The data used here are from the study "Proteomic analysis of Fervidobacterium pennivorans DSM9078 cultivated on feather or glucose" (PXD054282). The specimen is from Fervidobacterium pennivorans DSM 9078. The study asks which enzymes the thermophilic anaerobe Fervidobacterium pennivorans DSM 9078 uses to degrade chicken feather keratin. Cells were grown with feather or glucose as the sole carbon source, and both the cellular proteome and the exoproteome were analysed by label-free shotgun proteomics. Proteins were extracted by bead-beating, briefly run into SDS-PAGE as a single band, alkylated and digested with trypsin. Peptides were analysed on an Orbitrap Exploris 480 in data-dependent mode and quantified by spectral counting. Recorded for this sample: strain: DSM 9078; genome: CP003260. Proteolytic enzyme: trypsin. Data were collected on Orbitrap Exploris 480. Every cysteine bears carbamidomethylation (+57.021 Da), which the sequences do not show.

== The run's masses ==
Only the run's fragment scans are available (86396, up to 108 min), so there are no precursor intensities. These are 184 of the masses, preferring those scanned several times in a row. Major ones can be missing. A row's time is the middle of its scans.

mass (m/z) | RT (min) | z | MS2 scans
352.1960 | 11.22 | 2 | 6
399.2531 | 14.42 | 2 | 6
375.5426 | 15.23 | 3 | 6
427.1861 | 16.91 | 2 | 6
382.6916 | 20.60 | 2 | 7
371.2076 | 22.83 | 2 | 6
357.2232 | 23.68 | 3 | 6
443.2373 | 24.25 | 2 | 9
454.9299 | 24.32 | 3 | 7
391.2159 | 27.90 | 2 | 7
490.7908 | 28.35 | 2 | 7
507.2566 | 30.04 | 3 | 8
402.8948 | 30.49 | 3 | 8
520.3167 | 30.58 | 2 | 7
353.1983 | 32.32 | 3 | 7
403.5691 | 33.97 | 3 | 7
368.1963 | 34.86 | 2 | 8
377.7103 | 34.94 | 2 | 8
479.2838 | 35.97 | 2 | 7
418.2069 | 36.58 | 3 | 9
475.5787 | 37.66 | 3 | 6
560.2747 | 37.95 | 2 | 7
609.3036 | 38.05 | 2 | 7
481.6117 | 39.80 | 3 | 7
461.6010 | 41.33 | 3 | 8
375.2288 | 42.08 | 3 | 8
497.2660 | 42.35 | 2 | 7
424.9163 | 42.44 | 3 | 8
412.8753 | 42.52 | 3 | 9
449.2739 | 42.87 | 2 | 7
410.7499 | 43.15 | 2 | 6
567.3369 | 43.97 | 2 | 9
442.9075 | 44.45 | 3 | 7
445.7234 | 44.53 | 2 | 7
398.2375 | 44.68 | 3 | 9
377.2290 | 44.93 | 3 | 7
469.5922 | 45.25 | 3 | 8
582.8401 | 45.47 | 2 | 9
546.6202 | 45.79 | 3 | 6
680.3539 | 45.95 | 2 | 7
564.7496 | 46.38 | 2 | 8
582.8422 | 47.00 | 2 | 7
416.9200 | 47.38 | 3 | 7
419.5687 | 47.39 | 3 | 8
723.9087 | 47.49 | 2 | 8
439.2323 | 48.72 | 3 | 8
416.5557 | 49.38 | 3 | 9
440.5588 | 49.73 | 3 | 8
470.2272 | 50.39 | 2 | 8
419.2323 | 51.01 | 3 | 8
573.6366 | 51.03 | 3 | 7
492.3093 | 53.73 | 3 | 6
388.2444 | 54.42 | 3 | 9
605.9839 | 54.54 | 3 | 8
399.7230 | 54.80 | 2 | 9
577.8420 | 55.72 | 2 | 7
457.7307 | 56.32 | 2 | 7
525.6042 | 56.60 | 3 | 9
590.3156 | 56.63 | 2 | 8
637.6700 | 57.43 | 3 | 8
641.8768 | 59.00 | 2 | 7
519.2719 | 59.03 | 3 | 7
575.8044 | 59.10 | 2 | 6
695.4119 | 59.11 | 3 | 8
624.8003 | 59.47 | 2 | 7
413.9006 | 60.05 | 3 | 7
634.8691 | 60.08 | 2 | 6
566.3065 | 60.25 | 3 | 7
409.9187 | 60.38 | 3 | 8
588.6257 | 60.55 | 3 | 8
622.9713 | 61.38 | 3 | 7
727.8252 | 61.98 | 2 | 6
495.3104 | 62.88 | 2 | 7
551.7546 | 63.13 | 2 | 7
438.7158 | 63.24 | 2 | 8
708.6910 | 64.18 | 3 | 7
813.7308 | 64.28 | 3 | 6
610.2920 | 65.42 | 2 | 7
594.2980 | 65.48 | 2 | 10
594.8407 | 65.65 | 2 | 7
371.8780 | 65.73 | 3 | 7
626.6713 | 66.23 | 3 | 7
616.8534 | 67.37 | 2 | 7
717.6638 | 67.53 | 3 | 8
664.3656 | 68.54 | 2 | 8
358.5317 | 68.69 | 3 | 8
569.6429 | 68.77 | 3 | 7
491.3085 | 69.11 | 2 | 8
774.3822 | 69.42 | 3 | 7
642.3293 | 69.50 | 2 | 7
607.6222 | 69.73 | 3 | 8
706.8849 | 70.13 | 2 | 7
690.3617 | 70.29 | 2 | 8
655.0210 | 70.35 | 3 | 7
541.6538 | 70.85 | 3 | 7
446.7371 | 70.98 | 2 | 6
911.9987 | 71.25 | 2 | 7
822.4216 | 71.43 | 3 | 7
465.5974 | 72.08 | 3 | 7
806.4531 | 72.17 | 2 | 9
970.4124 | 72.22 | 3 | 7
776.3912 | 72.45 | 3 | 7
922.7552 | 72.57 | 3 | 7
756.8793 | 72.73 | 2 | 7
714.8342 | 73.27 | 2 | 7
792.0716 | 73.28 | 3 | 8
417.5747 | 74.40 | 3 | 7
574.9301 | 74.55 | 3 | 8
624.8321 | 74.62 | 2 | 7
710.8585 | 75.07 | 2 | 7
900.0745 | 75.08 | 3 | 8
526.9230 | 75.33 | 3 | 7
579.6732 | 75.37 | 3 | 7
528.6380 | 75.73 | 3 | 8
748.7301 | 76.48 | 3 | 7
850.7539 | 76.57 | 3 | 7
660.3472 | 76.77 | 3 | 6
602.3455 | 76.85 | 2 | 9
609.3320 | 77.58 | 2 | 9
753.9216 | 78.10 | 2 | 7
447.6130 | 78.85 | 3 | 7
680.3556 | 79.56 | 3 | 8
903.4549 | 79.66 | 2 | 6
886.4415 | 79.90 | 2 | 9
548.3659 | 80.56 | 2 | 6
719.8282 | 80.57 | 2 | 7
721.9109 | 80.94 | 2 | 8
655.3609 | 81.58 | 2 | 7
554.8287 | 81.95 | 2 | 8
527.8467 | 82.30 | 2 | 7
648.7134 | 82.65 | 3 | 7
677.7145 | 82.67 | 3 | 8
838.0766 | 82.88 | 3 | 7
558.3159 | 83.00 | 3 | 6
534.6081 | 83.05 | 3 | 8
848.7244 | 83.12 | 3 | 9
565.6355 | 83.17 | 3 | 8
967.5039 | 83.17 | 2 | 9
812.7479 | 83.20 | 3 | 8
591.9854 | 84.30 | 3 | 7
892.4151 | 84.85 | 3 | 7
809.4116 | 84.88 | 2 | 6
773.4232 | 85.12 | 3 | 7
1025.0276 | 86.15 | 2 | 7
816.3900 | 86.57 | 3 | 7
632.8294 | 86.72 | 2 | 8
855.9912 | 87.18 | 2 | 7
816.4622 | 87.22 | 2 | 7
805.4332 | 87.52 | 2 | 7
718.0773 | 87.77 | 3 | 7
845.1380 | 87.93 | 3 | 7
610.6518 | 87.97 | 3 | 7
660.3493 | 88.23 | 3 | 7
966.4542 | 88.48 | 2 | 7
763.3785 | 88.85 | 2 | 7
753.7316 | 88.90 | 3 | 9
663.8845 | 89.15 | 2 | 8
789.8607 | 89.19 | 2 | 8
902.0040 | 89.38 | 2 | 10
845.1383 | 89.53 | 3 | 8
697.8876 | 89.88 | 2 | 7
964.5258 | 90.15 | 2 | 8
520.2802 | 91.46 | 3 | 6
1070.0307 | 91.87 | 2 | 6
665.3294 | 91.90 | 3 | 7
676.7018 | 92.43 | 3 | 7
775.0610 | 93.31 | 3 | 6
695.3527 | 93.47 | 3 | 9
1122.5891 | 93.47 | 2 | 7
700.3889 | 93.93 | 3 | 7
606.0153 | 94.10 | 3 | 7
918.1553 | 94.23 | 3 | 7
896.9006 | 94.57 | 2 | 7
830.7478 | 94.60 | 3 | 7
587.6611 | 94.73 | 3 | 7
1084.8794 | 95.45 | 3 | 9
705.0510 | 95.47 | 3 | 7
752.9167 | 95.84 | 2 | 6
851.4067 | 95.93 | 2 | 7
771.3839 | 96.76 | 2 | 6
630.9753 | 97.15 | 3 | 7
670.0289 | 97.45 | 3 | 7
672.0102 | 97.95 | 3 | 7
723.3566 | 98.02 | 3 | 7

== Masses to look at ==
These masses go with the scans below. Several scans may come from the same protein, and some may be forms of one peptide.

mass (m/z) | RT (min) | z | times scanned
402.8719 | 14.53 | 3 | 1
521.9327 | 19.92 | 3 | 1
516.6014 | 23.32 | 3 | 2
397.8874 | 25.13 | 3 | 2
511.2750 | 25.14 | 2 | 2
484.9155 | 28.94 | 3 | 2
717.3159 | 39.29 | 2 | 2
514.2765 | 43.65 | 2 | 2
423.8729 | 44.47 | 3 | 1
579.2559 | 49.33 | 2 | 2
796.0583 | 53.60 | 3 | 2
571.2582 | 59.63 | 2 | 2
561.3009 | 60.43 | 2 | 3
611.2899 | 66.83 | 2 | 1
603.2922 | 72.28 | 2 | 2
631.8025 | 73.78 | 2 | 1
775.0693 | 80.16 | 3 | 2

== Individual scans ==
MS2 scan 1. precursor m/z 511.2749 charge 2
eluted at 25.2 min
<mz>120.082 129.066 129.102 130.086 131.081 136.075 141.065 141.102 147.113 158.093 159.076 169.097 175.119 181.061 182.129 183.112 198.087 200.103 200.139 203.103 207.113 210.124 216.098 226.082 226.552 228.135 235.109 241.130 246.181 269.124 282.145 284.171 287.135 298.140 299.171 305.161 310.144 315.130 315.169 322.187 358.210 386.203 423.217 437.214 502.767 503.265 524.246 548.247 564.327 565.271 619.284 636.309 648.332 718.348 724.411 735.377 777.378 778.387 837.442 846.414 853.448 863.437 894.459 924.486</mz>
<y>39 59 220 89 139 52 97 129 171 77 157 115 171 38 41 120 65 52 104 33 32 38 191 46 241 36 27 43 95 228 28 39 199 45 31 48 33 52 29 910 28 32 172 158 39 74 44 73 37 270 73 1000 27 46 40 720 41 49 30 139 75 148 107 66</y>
Candidate peptides:
1. PAENAAIAHK (prob. 75%)
Source protein: Leucine--tRNA ligase (leuS, H9U9L7), if the peptide is right
Matched peaks: 129.102 y1-H2O | 147.113 y1 | 141.102 a2 | 169.097 b2 | 130.086 y1-NH3 | 853.448 y8 | 924.486 y9 | 298.140 b3 | 724.411 y7 | 284.171 y2 | 502.767 prec-NH3^2

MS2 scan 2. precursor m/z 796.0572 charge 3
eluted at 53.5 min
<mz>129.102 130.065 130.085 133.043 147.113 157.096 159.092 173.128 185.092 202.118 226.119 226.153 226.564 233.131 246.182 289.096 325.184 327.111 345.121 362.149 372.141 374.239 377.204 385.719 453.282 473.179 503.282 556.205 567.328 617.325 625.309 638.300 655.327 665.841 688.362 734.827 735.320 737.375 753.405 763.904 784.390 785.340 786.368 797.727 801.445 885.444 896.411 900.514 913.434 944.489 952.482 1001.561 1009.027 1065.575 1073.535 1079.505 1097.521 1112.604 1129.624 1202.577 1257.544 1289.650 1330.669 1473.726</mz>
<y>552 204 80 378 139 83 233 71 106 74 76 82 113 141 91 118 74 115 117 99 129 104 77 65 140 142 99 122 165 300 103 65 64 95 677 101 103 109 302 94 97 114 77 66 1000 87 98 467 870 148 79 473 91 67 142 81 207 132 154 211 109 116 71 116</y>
Candidate peptides:
1. KPGAVNWCPSCQTVLANEQVK (prob. 99%)
Source protein: Leucine--tRNA ligase (leuS, H9U9L7)
Matched peaks: 801.445 y7 | 913.434 b8 | 688.362 y6 | 129.102 y1-H2O | 1001.561 y9 | 900.514 y8 | 133.043 C(cam) immonium | 753.405 b7 | 617.325 y5 | 159.092 W immonium | 1097.521 b10 | 567.328 b6 | 1129.624 y10 | 473.179 int(PSCQ) | 453.282 b5 | 147.113 y1 | 289.096 int(CQ) | 345.121 int(CPS) | 1473.726 y13 | 1289.650 y11 | 327.111 int(CPS-H2O) | 737.375 y13^2 | 1257.544 b11 | 185.092 int(PS) | 374.239 y3 | 735.320 b13-NH3^2 | 625.309 int(PGAVNW) | 734.827 b13-H2O^2 | 503.282 y4 | 896.411 b8-NH3 | 246.182 y2 | 885.444 a8 | 157.096 int(PS-CO) | 226.153 b2 | 1079.505 b10-H2O | 130.085 y1-NH3 | 377.204 b7^2 | 226.119 int(PGA)

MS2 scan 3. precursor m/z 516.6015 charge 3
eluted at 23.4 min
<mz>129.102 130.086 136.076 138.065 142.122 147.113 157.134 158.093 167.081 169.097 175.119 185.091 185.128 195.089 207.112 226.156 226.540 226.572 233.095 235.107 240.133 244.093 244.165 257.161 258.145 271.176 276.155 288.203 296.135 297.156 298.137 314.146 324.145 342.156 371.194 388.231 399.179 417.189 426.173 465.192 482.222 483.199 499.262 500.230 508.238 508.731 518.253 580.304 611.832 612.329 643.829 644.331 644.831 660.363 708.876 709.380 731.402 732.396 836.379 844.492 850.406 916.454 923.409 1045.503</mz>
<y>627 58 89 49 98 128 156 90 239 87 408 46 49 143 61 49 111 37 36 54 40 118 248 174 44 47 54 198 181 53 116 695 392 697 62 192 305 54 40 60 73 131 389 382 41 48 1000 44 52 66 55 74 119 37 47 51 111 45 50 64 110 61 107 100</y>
Candidate peptides:
1. MKEYRPQEIEPK (prob. 90%)
Source protein: Leucine--tRNA ligase (leuS, H9U9L7)
Matched peaks: 129.102 y1-H2O | 244.165 y2 | 147.113 y1 | 644.831 y10^2 | 136.076 Y immonium | 130.086 y1-NH3 | 709.380 y11^2 isotope | 226.156 y2-H2O | 708.876 y11^2 | 580.304 y9^2

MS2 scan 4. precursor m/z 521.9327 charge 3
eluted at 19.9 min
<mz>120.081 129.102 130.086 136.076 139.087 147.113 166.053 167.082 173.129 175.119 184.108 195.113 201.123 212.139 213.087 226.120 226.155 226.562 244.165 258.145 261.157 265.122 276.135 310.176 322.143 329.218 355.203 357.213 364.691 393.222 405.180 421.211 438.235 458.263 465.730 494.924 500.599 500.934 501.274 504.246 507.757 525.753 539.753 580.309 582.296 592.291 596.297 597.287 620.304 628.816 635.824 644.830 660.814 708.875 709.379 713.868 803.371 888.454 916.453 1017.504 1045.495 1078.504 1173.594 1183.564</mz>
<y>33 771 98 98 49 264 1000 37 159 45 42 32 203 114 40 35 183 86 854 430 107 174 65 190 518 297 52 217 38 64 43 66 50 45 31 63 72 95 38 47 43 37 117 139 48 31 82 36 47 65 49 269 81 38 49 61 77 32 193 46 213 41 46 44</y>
Against scan 3, the neutral mass is about 15.99 Da heavier. Shared peaks include that scan's y1, y2, y9^2, y10^2 and y11^2.
Candidate peptides:
1. M[Oxidation]KEYRPQEIEPK (prob. 99%)
Source protein: Leucine--tRNA ligase (leuS, H9U9L7)
Matched peaks: 244.165 y2 | 129.102 y1-H2O | 644.830 y10^2 | 147.113 y1 | 226.155 y2-H2O | 580.309 y9^2 | 539.753 b8^2 | 212.139 b2-CH4SO | 130.086 y1-NH3 | 136.076 Y immonium | 500.934 prec-CH4SO^3 isotope | 596.297 b9^2 | 660.814 b10^2 | 500.599 prec-CH4SO^3 | 421.211 int(KEY) | 276.135 b2 | 635.824 y10-H2O^2 | 709.379 y11^2 isotope | 504.246 b4-CH4SO | 405.180 b3 | 1078.504 b8 | 708.875 y11^2 | 597.287 int(PQEIE)

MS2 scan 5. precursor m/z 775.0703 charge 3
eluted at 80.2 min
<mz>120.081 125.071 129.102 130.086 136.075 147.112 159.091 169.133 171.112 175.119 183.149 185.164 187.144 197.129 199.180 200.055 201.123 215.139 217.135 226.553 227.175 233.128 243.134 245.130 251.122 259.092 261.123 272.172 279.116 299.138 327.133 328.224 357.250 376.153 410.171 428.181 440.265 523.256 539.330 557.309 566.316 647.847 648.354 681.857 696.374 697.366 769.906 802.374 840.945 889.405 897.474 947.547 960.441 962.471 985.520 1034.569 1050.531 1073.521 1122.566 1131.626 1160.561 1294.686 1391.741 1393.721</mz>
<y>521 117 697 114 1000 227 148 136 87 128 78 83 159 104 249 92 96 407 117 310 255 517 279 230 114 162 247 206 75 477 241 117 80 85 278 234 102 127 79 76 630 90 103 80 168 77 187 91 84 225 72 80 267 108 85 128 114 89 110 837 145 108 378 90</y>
Candidate peptides:
1. YYTLIMFPYPSGTLHVGHVK (prob. 99%)
Source protein: Leucine--tRNA ligase (leuS, H9U9L7)
Matched peaks: 136.075 Y immonium | 1131.626 y11 | 129.102 y1-H2O | 566.316 y11^2 | 120.081 F immonium | 233.128 int(PY-CO) | 299.138 a2 | 215.139 int(TL) | 1391.741 y13 | 410.171 b3-H2O | 227.175 int(LI) | 199.180 int(LI-CO) | 261.123 int(PY) | 327.133 b2 | 428.181 b3 | 245.130 int(IM) | 147.112 y1 | 769.906 y14^2 | 696.374 y13^2 | 187.144 int(TL-CO) | 1034.569 y10 | 523.256 b4-H2O | 328.224 int(TLI) | 217.135 int(IM-CO) | 251.122 int(MF-CO) | 130.086 y1-NH3 | 1294.686 y12 | 197.129 int(TL-H2O) | 648.354 y12^2 isotope | 440.265 y4 | 647.847 y12^2 | 947.547 y9 | 539.330 y5 | 557.309 y11-H2O^2 | 279.116 int(MF)

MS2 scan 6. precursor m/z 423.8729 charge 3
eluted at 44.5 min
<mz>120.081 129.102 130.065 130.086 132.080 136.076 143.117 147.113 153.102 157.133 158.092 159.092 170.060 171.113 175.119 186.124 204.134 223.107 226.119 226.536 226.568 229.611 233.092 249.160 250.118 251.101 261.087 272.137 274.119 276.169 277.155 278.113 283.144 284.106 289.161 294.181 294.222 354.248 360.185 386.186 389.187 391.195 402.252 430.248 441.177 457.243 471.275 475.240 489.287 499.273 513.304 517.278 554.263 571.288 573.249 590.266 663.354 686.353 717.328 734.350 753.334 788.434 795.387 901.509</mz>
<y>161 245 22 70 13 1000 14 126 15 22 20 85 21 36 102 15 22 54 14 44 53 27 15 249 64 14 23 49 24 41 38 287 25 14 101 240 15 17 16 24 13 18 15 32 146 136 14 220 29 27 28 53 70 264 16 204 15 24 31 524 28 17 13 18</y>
Candidate peptides:
1. KMGISYDWNR (prob. 99%)
Source protein: Leucine--tRNA ligase (leuS, H9U9L7)
Matched peaks: 136.076 Y immonium | 475.240 y3 | 590.266 y4 | 175.119 y1 | 289.161 y2 | 159.092 W immonium | 517.278 b5 | 272.137 y2-NH3 | 430.248 b4 | 489.287 a5 | 753.334 y5 | 229.611 y3-NH3^2 | 499.273 b5-H2O | 158.092 y1-NH3 | 402.252 a4 | 389.187 b7-H2O^2

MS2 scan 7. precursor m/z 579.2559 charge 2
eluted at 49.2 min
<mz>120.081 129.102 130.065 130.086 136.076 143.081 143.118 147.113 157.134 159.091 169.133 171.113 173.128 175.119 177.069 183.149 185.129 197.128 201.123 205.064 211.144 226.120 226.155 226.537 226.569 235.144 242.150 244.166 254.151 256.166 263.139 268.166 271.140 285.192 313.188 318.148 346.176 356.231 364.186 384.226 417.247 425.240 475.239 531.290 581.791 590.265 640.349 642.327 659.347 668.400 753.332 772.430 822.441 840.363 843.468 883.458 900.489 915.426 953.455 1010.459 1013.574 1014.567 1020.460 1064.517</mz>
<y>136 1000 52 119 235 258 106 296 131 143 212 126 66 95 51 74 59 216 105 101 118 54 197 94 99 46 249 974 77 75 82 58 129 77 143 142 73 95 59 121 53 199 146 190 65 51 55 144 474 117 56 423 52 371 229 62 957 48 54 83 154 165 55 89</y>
Compared with scan 6, this peptide measures about 112.10 Da lighter. Shared peaks include scan 6's y1, y3, y4 and y5. Shifted by that mass: scan 6's b4 to 318.148 (b3 here).
Candidate peptides:
1. M[Oxidation]GISYDWNR (prob. 90%)
Source protein: Leucine--tRNA ligase (leuS, H9U9L7)
Matched peaks: 840.363 y6 | 136.076 Y immonium | 475.239 y3 | 159.091 W immonium | 318.148 b3 | 205.064 b2 | 175.119 y1 | 1010.459 y8 | 254.151 b3-CH4SO | 753.332 y5 | 953.455 y7 | 590.265 y4 | 177.069 a2

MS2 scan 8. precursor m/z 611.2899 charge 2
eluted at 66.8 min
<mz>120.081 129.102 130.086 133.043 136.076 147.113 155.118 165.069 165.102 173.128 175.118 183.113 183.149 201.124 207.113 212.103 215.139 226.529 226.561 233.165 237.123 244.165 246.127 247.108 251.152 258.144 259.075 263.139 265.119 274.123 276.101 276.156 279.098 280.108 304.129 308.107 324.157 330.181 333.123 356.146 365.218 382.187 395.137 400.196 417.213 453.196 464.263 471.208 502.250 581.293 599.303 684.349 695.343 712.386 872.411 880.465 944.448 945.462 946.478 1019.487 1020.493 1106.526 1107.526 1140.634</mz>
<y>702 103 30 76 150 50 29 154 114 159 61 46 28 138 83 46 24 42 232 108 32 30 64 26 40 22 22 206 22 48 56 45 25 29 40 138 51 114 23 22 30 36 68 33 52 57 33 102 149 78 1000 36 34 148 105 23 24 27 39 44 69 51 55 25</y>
Candidate peptides:
1. M[Oxidation]QGYNVLHPF (prob. 40%)
Source protein: Leucine--tRNA ligase (leuS, H9U9L7), if the peptide is right
Matched peaks: 120.081 F immonium | 263.139 y2 | 136.076 Y immonium | 276.101 b2 | 212.103 b2-CH4SO | 946.478 y8 | 382.187 y3-H2O | 464.263 int(NVLH) | 400.196 y3 | 333.123 b3 | 259.075 b2-NH3

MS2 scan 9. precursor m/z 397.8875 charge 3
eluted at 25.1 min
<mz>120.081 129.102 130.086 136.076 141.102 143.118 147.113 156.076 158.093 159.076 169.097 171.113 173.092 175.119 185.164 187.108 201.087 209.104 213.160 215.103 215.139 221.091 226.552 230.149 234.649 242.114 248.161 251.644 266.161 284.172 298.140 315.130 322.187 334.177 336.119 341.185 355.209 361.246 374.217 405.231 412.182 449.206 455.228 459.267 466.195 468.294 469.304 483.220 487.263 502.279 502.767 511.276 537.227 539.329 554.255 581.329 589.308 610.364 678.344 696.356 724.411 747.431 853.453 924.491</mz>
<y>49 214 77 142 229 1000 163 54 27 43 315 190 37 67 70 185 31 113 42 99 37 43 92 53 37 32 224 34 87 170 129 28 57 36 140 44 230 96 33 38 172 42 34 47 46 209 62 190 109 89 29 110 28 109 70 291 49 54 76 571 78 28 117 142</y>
Candidate peptides:
1. GLPAENAAIAHK (prob. 99%)
Source protein: Leucine--tRNA ligase (leuS, H9U9L7)
Matched peaks: 143.118 a2 | 355.209 y3 | 129.102 y1-H2O | 468.294 y4 | 171.113 b2 | 483.220 int(PAENA) | 412.182 int(PAEN) | 284.172 y2 | 147.113 y1 | 924.491 y9 | 298.140 int(PAE) | 853.453 y8 | 511.276 y10^2 | 539.329 y5 | 266.161 y2-H2O | 724.411 y7 | 130.086 y1-NH3 | 554.255 int(PAENAA) | 322.187 int(IAH) | 610.364 y6 | 341.185 y10^3 | 234.649 y4^2 | 502.767 y10-NH3^2 | 315.130 int(AEN)

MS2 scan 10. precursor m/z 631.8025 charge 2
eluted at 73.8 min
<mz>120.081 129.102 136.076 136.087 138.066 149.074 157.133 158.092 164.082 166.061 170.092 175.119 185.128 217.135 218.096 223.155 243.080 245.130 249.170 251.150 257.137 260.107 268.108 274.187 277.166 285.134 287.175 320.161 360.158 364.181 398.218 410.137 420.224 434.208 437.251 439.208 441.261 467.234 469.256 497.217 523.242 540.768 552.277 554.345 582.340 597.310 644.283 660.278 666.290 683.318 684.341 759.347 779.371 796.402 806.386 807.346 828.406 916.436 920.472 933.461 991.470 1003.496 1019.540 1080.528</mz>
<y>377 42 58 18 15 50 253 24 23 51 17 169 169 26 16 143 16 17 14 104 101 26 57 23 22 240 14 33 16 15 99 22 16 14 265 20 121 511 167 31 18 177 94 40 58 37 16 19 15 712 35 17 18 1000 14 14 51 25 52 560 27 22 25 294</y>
Candidate peptides: no peptide assigned

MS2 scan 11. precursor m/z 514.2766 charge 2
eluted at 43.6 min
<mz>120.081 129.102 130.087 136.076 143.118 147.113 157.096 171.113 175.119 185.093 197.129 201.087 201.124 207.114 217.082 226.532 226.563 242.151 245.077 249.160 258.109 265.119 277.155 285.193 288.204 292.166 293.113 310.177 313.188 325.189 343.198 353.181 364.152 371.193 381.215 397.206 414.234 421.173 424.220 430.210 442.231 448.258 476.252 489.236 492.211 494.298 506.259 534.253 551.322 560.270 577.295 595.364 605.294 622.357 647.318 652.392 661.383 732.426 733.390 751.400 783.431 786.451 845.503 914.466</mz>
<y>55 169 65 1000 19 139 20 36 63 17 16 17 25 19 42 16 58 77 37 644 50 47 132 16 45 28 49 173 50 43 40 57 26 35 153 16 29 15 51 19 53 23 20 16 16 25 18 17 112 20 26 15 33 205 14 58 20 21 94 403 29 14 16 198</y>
Candidate peptides:
1. LYEAGLAYK (prob. 99%)
Source protein: Leucine--tRNA ligase (leuS, H9U9L7)
Matched peaks: 136.076 Y immonium | 249.160 a2 | 751.400 y7 | 622.357 y6 | 914.466 y8 | 310.177 y2 | 129.102 y1-H2O | 381.215 y3 | 147.113 y1 | 277.155 b2 | 551.322 y5 | 733.390 y7-H2O | 242.151 int(AGL) | 130.087 y1-NH3 | 313.188 int(AGLA) | 258.109 int(EAG) | 293.113 int(YE) | 265.119 int(YE-CO) | 171.113 int(GL) | 371.193 int(EAGL) | 292.166 y2-H2O | 364.152 int(YEA) | 494.298 y4 | 143.118 int(GL-CO) | 506.259 a5 | 201.087 int(EA) | 534.253 b5 | 421.173 int(YEAG)

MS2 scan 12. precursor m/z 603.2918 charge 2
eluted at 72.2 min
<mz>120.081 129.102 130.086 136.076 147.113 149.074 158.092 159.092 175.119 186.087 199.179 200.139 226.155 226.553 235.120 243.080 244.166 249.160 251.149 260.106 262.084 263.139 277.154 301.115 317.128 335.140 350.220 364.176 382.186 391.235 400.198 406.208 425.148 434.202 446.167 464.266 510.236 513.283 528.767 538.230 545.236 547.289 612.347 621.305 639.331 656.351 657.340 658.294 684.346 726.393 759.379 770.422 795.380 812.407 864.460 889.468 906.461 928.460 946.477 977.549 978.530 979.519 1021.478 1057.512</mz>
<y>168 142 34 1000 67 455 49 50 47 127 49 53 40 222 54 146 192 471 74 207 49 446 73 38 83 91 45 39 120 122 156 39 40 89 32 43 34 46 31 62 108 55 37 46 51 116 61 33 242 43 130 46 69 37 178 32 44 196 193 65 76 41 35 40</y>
Candidate peptides:
1. MQGYNVLHPF (prob. 99%)
Source protein: Leucine--tRNA ligase (leuS, H9U9L7)
Matched peaks: 136.076 Y immonium | 263.139 y2 | 260.106 b2 | 946.477 y8 | 120.081 F immonium | 400.198 y3 | 243.080 b2-NH3 | 382.186 y3-H2O | 434.202 int(GYNV) | 317.128 b3 | 513.283 y4 | 350.220 int(VLH) | 726.393 y6 | 1057.512 y9-NH3 | 612.347 y5

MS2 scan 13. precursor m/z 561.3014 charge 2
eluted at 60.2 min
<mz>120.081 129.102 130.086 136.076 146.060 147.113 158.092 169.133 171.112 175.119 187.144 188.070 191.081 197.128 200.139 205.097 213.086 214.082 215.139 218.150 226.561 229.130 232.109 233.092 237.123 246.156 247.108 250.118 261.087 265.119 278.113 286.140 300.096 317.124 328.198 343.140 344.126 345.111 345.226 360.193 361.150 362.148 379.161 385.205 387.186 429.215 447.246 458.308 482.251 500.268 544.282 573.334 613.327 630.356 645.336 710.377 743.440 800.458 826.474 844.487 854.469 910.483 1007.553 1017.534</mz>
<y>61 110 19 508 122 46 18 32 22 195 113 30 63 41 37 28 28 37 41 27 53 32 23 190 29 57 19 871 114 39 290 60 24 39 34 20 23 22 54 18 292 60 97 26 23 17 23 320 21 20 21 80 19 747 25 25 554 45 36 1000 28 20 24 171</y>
Candidate peptides:
1. NYTIGDIVAR (prob. 99%)
Source protein: Leucine--tRNA ligase (leuS, H9U9L7)
Matched peaks: 844.487 y8 | 250.118 a2 | 630.356 y6 | 743.440 y7 | 136.076 Y immonium | 458.308 y4 | 361.150 b3-H2O | 278.113 b2 | 175.119 y1 | 261.087 b2-NH3 | 187.144 int(TI-CO) | 379.161 b3 | 573.334 y5 | 286.140 int(IGD) | 246.156 y2 | 345.226 y3 | 215.139 int(TI) | 197.128 int(TI-H2O) | 265.119 int(YT) | 826.474 y8-H2O | 328.198 y3-NH3 | 229.130 y2-NH3 | 237.123 int(YT-CO) | 385.205 int(GDIV) | 1007.553 y9 | 387.186 int(TIGD) | 171.112 int(IG) | 613.327 y6-NH3 | 247.108 int(YT-H2O) | 158.092 y1-NH3

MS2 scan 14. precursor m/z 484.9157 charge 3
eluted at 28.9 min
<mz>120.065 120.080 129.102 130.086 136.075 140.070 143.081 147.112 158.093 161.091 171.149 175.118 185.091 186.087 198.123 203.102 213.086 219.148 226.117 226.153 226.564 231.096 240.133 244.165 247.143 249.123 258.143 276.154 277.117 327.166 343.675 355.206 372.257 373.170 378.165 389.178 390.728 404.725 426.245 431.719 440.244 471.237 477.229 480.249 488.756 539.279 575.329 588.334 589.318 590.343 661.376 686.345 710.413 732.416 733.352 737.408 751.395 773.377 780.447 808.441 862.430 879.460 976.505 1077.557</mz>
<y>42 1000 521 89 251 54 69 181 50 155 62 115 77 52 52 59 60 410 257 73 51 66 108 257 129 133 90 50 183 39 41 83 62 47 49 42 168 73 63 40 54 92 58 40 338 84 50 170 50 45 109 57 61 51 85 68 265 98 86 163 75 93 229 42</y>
Candidate peptides:
1. VFETPQYSEKPK (prob. 99%)
Source protein: Leucine--tRNA ligase (leuS, H9U9L7)
Matched peaks: 120.080 F immonium | 129.102 y1-H2O | 219.148 a2 | 488.756 y8^2 | 751.395 y6 | 226.117 int(PQ) | 244.165 y2 | 136.075 Y immonium | 976.505 y8 | 277.117 int(FE) | 147.112 y1 | 588.334 y5 | 249.123 int(FE-CO) | 247.143 b2 | 240.133 int(EK-H2O) | 879.460 y7 | 258.143 int(EK) | 130.086 y1-NH3 | 733.352 int(PQYSEK) | 539.279 y9^2 | 862.430 y7-NH3 | 226.153 y2-H2O | 231.096 int(ET) | 372.257 y3 | 213.086 int(ET-H2O) | 203.102 int(ET-CO) | 477.229 b4 | 198.123 int(PQ-CO) | 378.165 int(FET) | 1077.557 y9 | 389.178 int(PQY) | 431.719 y7-NH3^2 | 327.166 int(TPQ)

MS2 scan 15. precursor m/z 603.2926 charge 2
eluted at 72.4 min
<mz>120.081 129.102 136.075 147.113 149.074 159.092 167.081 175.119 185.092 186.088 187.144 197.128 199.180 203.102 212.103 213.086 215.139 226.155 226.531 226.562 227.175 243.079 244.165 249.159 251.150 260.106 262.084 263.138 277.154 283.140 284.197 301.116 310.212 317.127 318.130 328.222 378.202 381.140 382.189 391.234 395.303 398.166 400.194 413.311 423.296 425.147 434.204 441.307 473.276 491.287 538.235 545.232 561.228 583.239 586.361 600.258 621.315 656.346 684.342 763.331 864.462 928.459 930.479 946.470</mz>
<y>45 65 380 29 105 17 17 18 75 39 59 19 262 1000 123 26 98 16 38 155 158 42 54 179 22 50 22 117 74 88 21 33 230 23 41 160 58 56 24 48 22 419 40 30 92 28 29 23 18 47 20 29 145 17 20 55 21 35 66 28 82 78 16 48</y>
Candidate peptides:
1. MQGYNVLHPF (prob. 45%)
Source protein: Leucine--tRNA ligase (leuS, H9U9L7), if the peptide is right
Matched peaks: 136.075 Y immonium | 263.138 y2 | 260.106 b2 | 946.470 y8 | 120.081 F immonium | 243.079 b2-NH3 | 400.194 y3 | 382.189 y3-H2O | 317.127 b3

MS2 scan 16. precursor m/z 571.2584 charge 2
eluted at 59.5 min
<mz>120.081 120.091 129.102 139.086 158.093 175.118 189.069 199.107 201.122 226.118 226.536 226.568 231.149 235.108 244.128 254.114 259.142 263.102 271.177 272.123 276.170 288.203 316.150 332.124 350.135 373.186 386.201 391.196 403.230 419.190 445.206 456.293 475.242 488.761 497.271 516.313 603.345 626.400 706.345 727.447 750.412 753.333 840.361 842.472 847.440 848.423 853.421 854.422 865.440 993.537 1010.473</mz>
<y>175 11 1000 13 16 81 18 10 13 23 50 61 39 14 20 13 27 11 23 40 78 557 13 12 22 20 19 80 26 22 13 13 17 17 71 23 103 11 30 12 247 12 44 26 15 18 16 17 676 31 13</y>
Compared with scan 7, this peptide measures about 15.99 Da lighter. The peaks in common include that scan's y1, y3, y5, y6 and y8. Shifted by that mass: that scan's b2 to 189.069.
Candidate peptides:
1. MGISYDWNR (prob. 90%)
Source protein: Leucine--tRNA ligase (leuS, H9U9L7)
Matched peaks: 175.118 y1 | 840.361 y6 | 189.069 b2 | 475.242 y3 | 158.093 y1-NH3 | 1010.473 y8 | 753.333 y5

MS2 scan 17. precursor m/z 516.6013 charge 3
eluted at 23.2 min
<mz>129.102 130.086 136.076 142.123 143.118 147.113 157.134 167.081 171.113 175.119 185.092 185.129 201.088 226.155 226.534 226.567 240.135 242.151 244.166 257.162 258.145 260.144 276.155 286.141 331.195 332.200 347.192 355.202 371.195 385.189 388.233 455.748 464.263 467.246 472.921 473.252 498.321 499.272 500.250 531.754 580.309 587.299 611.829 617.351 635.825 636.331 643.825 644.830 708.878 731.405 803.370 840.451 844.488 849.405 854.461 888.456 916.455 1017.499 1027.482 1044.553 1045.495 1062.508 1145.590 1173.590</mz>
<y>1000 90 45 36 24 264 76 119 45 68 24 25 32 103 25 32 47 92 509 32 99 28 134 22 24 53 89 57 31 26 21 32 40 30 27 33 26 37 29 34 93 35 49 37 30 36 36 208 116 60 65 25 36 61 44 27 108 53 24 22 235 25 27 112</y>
Same precursor as scan 3 and at about the same time. Recurring here: scan 3's y1, y2, y9^2, y10^2 and y11^2.
Candidate peptides:
1. MKEYRPQEIEPK (prob. 99%)
Source protein: Leucine--tRNA ligase (leuS, H9U9L7)
Matched peaks: 129.102 y1-H2O | 244.166 y2 | 147.113 y1 | 644.830 y10^2 | 708.878 y11^2 | 226.155 y2-H2O | 580.309 y9^2 | 130.086 y1-NH3 | 355.202 y3-H2O | 136.076 Y immonium | 636.331 y10-H2O^2 isotope | 531.754 b8^2 | 473.252 y11^3 isotope | 371.195 int(QEI) | 635.825 y10-H2O^2 | 260.144 b2 | 472.921 y11^3 | 1062.508 b8 | 840.451 y7

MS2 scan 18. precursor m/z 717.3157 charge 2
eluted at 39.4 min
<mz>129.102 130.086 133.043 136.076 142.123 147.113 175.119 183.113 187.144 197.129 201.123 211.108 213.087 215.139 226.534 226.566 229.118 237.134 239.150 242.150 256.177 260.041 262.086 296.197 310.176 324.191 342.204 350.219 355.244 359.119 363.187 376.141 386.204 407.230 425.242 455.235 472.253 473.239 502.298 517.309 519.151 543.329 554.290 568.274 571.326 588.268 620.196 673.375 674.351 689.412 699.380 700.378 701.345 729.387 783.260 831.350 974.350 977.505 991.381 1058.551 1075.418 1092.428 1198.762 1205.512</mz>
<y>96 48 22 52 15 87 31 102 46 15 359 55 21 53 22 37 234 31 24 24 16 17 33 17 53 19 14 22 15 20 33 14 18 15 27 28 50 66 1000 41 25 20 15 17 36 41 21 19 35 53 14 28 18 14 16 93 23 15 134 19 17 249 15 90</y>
Candidate peptides:
1. EVITCNEDYYK (prob. 99%)
Source protein: Leucine--tRNA ligase (leuS, H9U9L7)
Matched peaks: 201.123 a2 | 1092.428 y8 | 229.118 b2 | 991.381 y7 | 129.102 y1-H2O | 831.350 y6 | 1205.512 y9 | 147.113 y1 | 473.239 y3 | 211.108 b2-H2O | 310.176 y2 | 215.139 int(IT) | 136.076 Y immonium | 130.086 y1-NH3 | 187.144 int(IT-CO) | 588.268 y4 | 262.086 int(TC) | 425.242 b4-H2O | 519.151 int(CNED) | 974.350 y7-NH3 | 133.043 C(cam) immonium | 359.119 int(NED) | 324.191 b3-H2O | 197.129 int(IT-H2O) | 342.204 b3

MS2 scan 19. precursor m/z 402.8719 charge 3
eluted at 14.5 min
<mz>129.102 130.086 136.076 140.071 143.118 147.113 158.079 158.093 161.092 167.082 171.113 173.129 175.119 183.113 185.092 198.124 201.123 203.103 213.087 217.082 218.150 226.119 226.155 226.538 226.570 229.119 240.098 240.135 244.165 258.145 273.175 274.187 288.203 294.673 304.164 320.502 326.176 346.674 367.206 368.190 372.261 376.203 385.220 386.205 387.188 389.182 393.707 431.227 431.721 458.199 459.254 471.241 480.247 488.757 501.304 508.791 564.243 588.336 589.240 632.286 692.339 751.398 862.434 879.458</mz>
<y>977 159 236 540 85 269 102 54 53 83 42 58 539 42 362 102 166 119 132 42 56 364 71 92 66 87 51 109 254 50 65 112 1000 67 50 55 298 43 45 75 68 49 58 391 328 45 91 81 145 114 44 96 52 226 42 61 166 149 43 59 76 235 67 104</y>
Relative to scan 14, this peptide measures about 246.13 Da lighter. Recurring here: that scan's y1, y2, y3, y5, y6, y7 and y8^2.
Candidate peptides:
1. ETPQYSEKPK (prob. 99%)
Source protein: Leucine--tRNA ligase (leuS, H9U9L7)
Matched peaks: 129.102 y1-H2O | 326.176 y8^3 | 147.113 y1 | 244.165 y2 | 136.076 Y immonium | 751.398 y6 | 488.757 y8^2 | 130.086 y1-NH3 | 588.336 y5 | 431.721 y7-NH3^2 | 213.087 b2-H2O | 203.103 a2 | 879.458 y7 | 431.227 y7-H2O^2 | 226.155 y2-H2O | 372.261 y3 | 862.434 y7-NH3 | 294.673 y5^2 | 480.247 y8-NH3^2 | 376.203 y6^2 | 389.182 int(PQY) | 501.304 y4

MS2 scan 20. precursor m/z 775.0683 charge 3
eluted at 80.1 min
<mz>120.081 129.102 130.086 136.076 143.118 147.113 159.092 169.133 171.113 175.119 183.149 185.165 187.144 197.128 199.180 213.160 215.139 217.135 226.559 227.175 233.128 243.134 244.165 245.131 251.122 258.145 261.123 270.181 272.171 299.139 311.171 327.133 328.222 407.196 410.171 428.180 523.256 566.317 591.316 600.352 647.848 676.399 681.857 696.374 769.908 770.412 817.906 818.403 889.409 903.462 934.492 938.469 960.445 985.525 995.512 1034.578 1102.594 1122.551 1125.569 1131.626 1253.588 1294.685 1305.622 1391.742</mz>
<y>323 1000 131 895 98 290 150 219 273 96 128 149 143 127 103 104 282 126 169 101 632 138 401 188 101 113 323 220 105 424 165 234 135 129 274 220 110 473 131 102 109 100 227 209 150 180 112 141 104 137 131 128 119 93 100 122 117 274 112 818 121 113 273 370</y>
Same precursor as scan 5 and at about the same time. Recurring here: scan 5's y10, y11, y11^2, y12, y12^2, y13, y13^2 and y14^2.
Candidate peptides:
1. YYTLIMFPYPSGTLHVGHVK (prob. 90%)
Source protein: Leucine--tRNA ligase (leuS, H9U9L7)
Matched peaks: 129.102 y1-H2O | 136.076 Y immonium | 1131.626 y11 | 566.317 y11^2 | 299.139 a2 | 1391.742 y13 | 120.081 F immonium | 147.113 y1 | 410.171 b3-H2O | 327.133 b2 | 428.180 b3 | 696.374 y13^2 | 770.412 y14^2 isotope | 769.908 y14^2 | 328.222 int(TLI) | 130.086 y1-NH3 | 1034.578 y10 | 1294.685 y12 | 523.256 b4-H2O | 647.848 y12^2

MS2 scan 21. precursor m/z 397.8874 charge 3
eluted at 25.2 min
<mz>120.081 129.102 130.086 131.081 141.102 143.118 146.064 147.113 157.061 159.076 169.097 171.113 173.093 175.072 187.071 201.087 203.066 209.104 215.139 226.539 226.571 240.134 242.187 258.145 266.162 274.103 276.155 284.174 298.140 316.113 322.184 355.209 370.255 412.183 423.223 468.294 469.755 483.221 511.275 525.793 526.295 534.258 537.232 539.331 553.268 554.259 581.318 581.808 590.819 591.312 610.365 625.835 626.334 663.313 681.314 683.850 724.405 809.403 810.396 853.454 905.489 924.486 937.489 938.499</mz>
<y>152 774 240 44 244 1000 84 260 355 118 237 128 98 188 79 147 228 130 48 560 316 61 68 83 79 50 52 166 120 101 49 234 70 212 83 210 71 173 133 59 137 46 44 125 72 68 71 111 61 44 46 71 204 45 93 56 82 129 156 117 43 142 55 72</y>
Same precursor as scan 9 and at about the same time. Shared peaks include that scan's y3, y4, y5, y6, y7, y8, y9 and y10^2.
Candidate peptides:
1. GLPAENAAIAHK (prob. 99%)
Source protein: Leucine--tRNA ligase (leuS, H9U9L7)
Matched peaks: 143.118 a2 | 129.102 y1-H2O | 147.113 y1 | 130.086 y1-NH3 | 355.209 y3 | 412.183 int(PAEN) | 468.294 y4 | 483.221 int(PAENA) | 284.174 y2 | 924.486 y9 | 511.275 y10^2 | 171.113 b2 | 539.331 y5 | 298.140 int(PAE) | 853.454 y8 | 724.405 y7 | 266.162 y2-H2O | 554.259 int(PAENAA) | 322.184 int(IAH) | 610.365 y6

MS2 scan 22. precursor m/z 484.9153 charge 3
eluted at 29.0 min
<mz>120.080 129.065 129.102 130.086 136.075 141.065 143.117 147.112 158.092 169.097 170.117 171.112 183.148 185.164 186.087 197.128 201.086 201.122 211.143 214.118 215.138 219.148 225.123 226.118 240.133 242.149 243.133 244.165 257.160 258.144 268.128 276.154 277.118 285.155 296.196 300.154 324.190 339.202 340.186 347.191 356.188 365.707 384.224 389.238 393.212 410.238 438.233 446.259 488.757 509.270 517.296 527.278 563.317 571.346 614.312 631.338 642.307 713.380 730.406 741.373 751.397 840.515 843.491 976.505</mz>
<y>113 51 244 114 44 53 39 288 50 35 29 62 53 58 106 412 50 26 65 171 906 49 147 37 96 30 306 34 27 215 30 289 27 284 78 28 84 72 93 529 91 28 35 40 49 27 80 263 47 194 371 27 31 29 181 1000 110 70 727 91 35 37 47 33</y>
The same precursor as scan 14 and at about the same time. The peaks in common include that scan's y1, y2, y6, y8 and y8^2.
Candidate peptides:
1. VFETPQYSEKPK (prob. 90%)
Source protein: Leucine--tRNA ligase (leuS, H9U9L7)
Matched peaks: 147.112 y1 | 129.102 y1-H2O | 130.086 y1-NH3 | 120.080 F immonium | 219.148 a2 | 488.757 y8^2 | 136.075 Y immonium | 751.397 y6 | 244.165 y2 | 976.505 y8 | 242.149 y4-H2O^2

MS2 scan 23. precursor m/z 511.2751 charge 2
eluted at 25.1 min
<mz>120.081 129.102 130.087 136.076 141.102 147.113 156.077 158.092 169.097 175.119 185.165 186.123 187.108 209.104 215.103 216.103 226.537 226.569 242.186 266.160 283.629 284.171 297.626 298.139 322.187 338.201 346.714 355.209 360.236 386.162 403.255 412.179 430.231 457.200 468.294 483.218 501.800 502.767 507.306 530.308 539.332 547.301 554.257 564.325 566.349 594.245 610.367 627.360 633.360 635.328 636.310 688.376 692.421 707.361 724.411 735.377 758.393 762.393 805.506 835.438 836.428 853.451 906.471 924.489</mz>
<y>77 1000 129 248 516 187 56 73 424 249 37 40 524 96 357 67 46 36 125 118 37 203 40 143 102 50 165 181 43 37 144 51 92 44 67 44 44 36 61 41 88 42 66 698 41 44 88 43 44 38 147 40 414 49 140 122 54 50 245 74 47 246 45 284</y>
Relative to scan 21, this peptide measures about 170.10 Da lighter. The peaks in common include that scan's y2, y3, y4, y5, y6, y7, y8 and y9.
Candidate peptides:
1. PAENAAIAHK (prob. 99%)
Source protein: Leucine--tRNA ligase (leuS, H9U9L7)
Matched peaks: 129.102 y1-H2O | 141.102 a2 | 169.097 b2 | 924.489 y9 | 853.451 y8 | 284.171 y2 | 147.113 y1 | 355.209 y3 | 298.139 b3 | 724.411 y7 | 130.087 y1-NH3 | 266.160 y2-H2O | 322.187 int(IAH) | 610.367 y6 | 539.332 y5 | 835.438 y8-H2O | 468.294 y4 | 554.257 b6 | 412.179 b4 | 836.428 y8-NH3 | 906.471 y9-H2O | 483.218 b5

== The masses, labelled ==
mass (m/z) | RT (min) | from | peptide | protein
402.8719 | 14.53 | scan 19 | ETPQYSEKPK | leuS
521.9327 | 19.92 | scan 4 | M[Oxidation]KEYRPQEIEPK | leuS
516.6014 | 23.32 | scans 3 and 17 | MKEYRPQEIEPK | leuS
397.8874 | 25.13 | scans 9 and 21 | GLPAENAAIAHK | leuS
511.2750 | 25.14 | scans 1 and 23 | PAENAAIAHK | leuS
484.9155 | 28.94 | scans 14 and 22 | VFETPQYSEKPK | leuS
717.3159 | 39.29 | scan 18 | EVITCNEDYYK | leuS
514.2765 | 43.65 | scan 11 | LYEAGLAYK | leuS
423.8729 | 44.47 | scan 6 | KMGISYDWNR | leuS
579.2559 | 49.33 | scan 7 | M[Oxidation]GISYDWNR | leuS
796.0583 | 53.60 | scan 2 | KPGAVNWCPSCQTVLANEQVK | leuS
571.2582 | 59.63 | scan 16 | MGISYDWNR | leuS
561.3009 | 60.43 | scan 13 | NYTIGDIVAR | leuS
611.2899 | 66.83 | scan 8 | M[Oxidation]QGYNVLHPF (only a guess) | leuS, if the peptide is right
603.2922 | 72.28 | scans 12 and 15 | MQGYNVLHPF | leuS
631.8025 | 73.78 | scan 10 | unknown | -
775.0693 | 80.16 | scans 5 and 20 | YYTLIMFPYPSGTLHVGHVK | leuS

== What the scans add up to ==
- Scans 2, 3, 4, 5, 6, 7, 9, 11, 12, 13, 14, 16, 17, 18, 19, 20, 21, 22 and 23: 13 peptides of Leucine--tRNA ligase (leuS, H9U9L7). These scans cover residues 1-12, 22-63, 67-76, 82-93, 113-133 and 142-171 of its 818 residues. Scans 1, 8 and 15 may belong here too.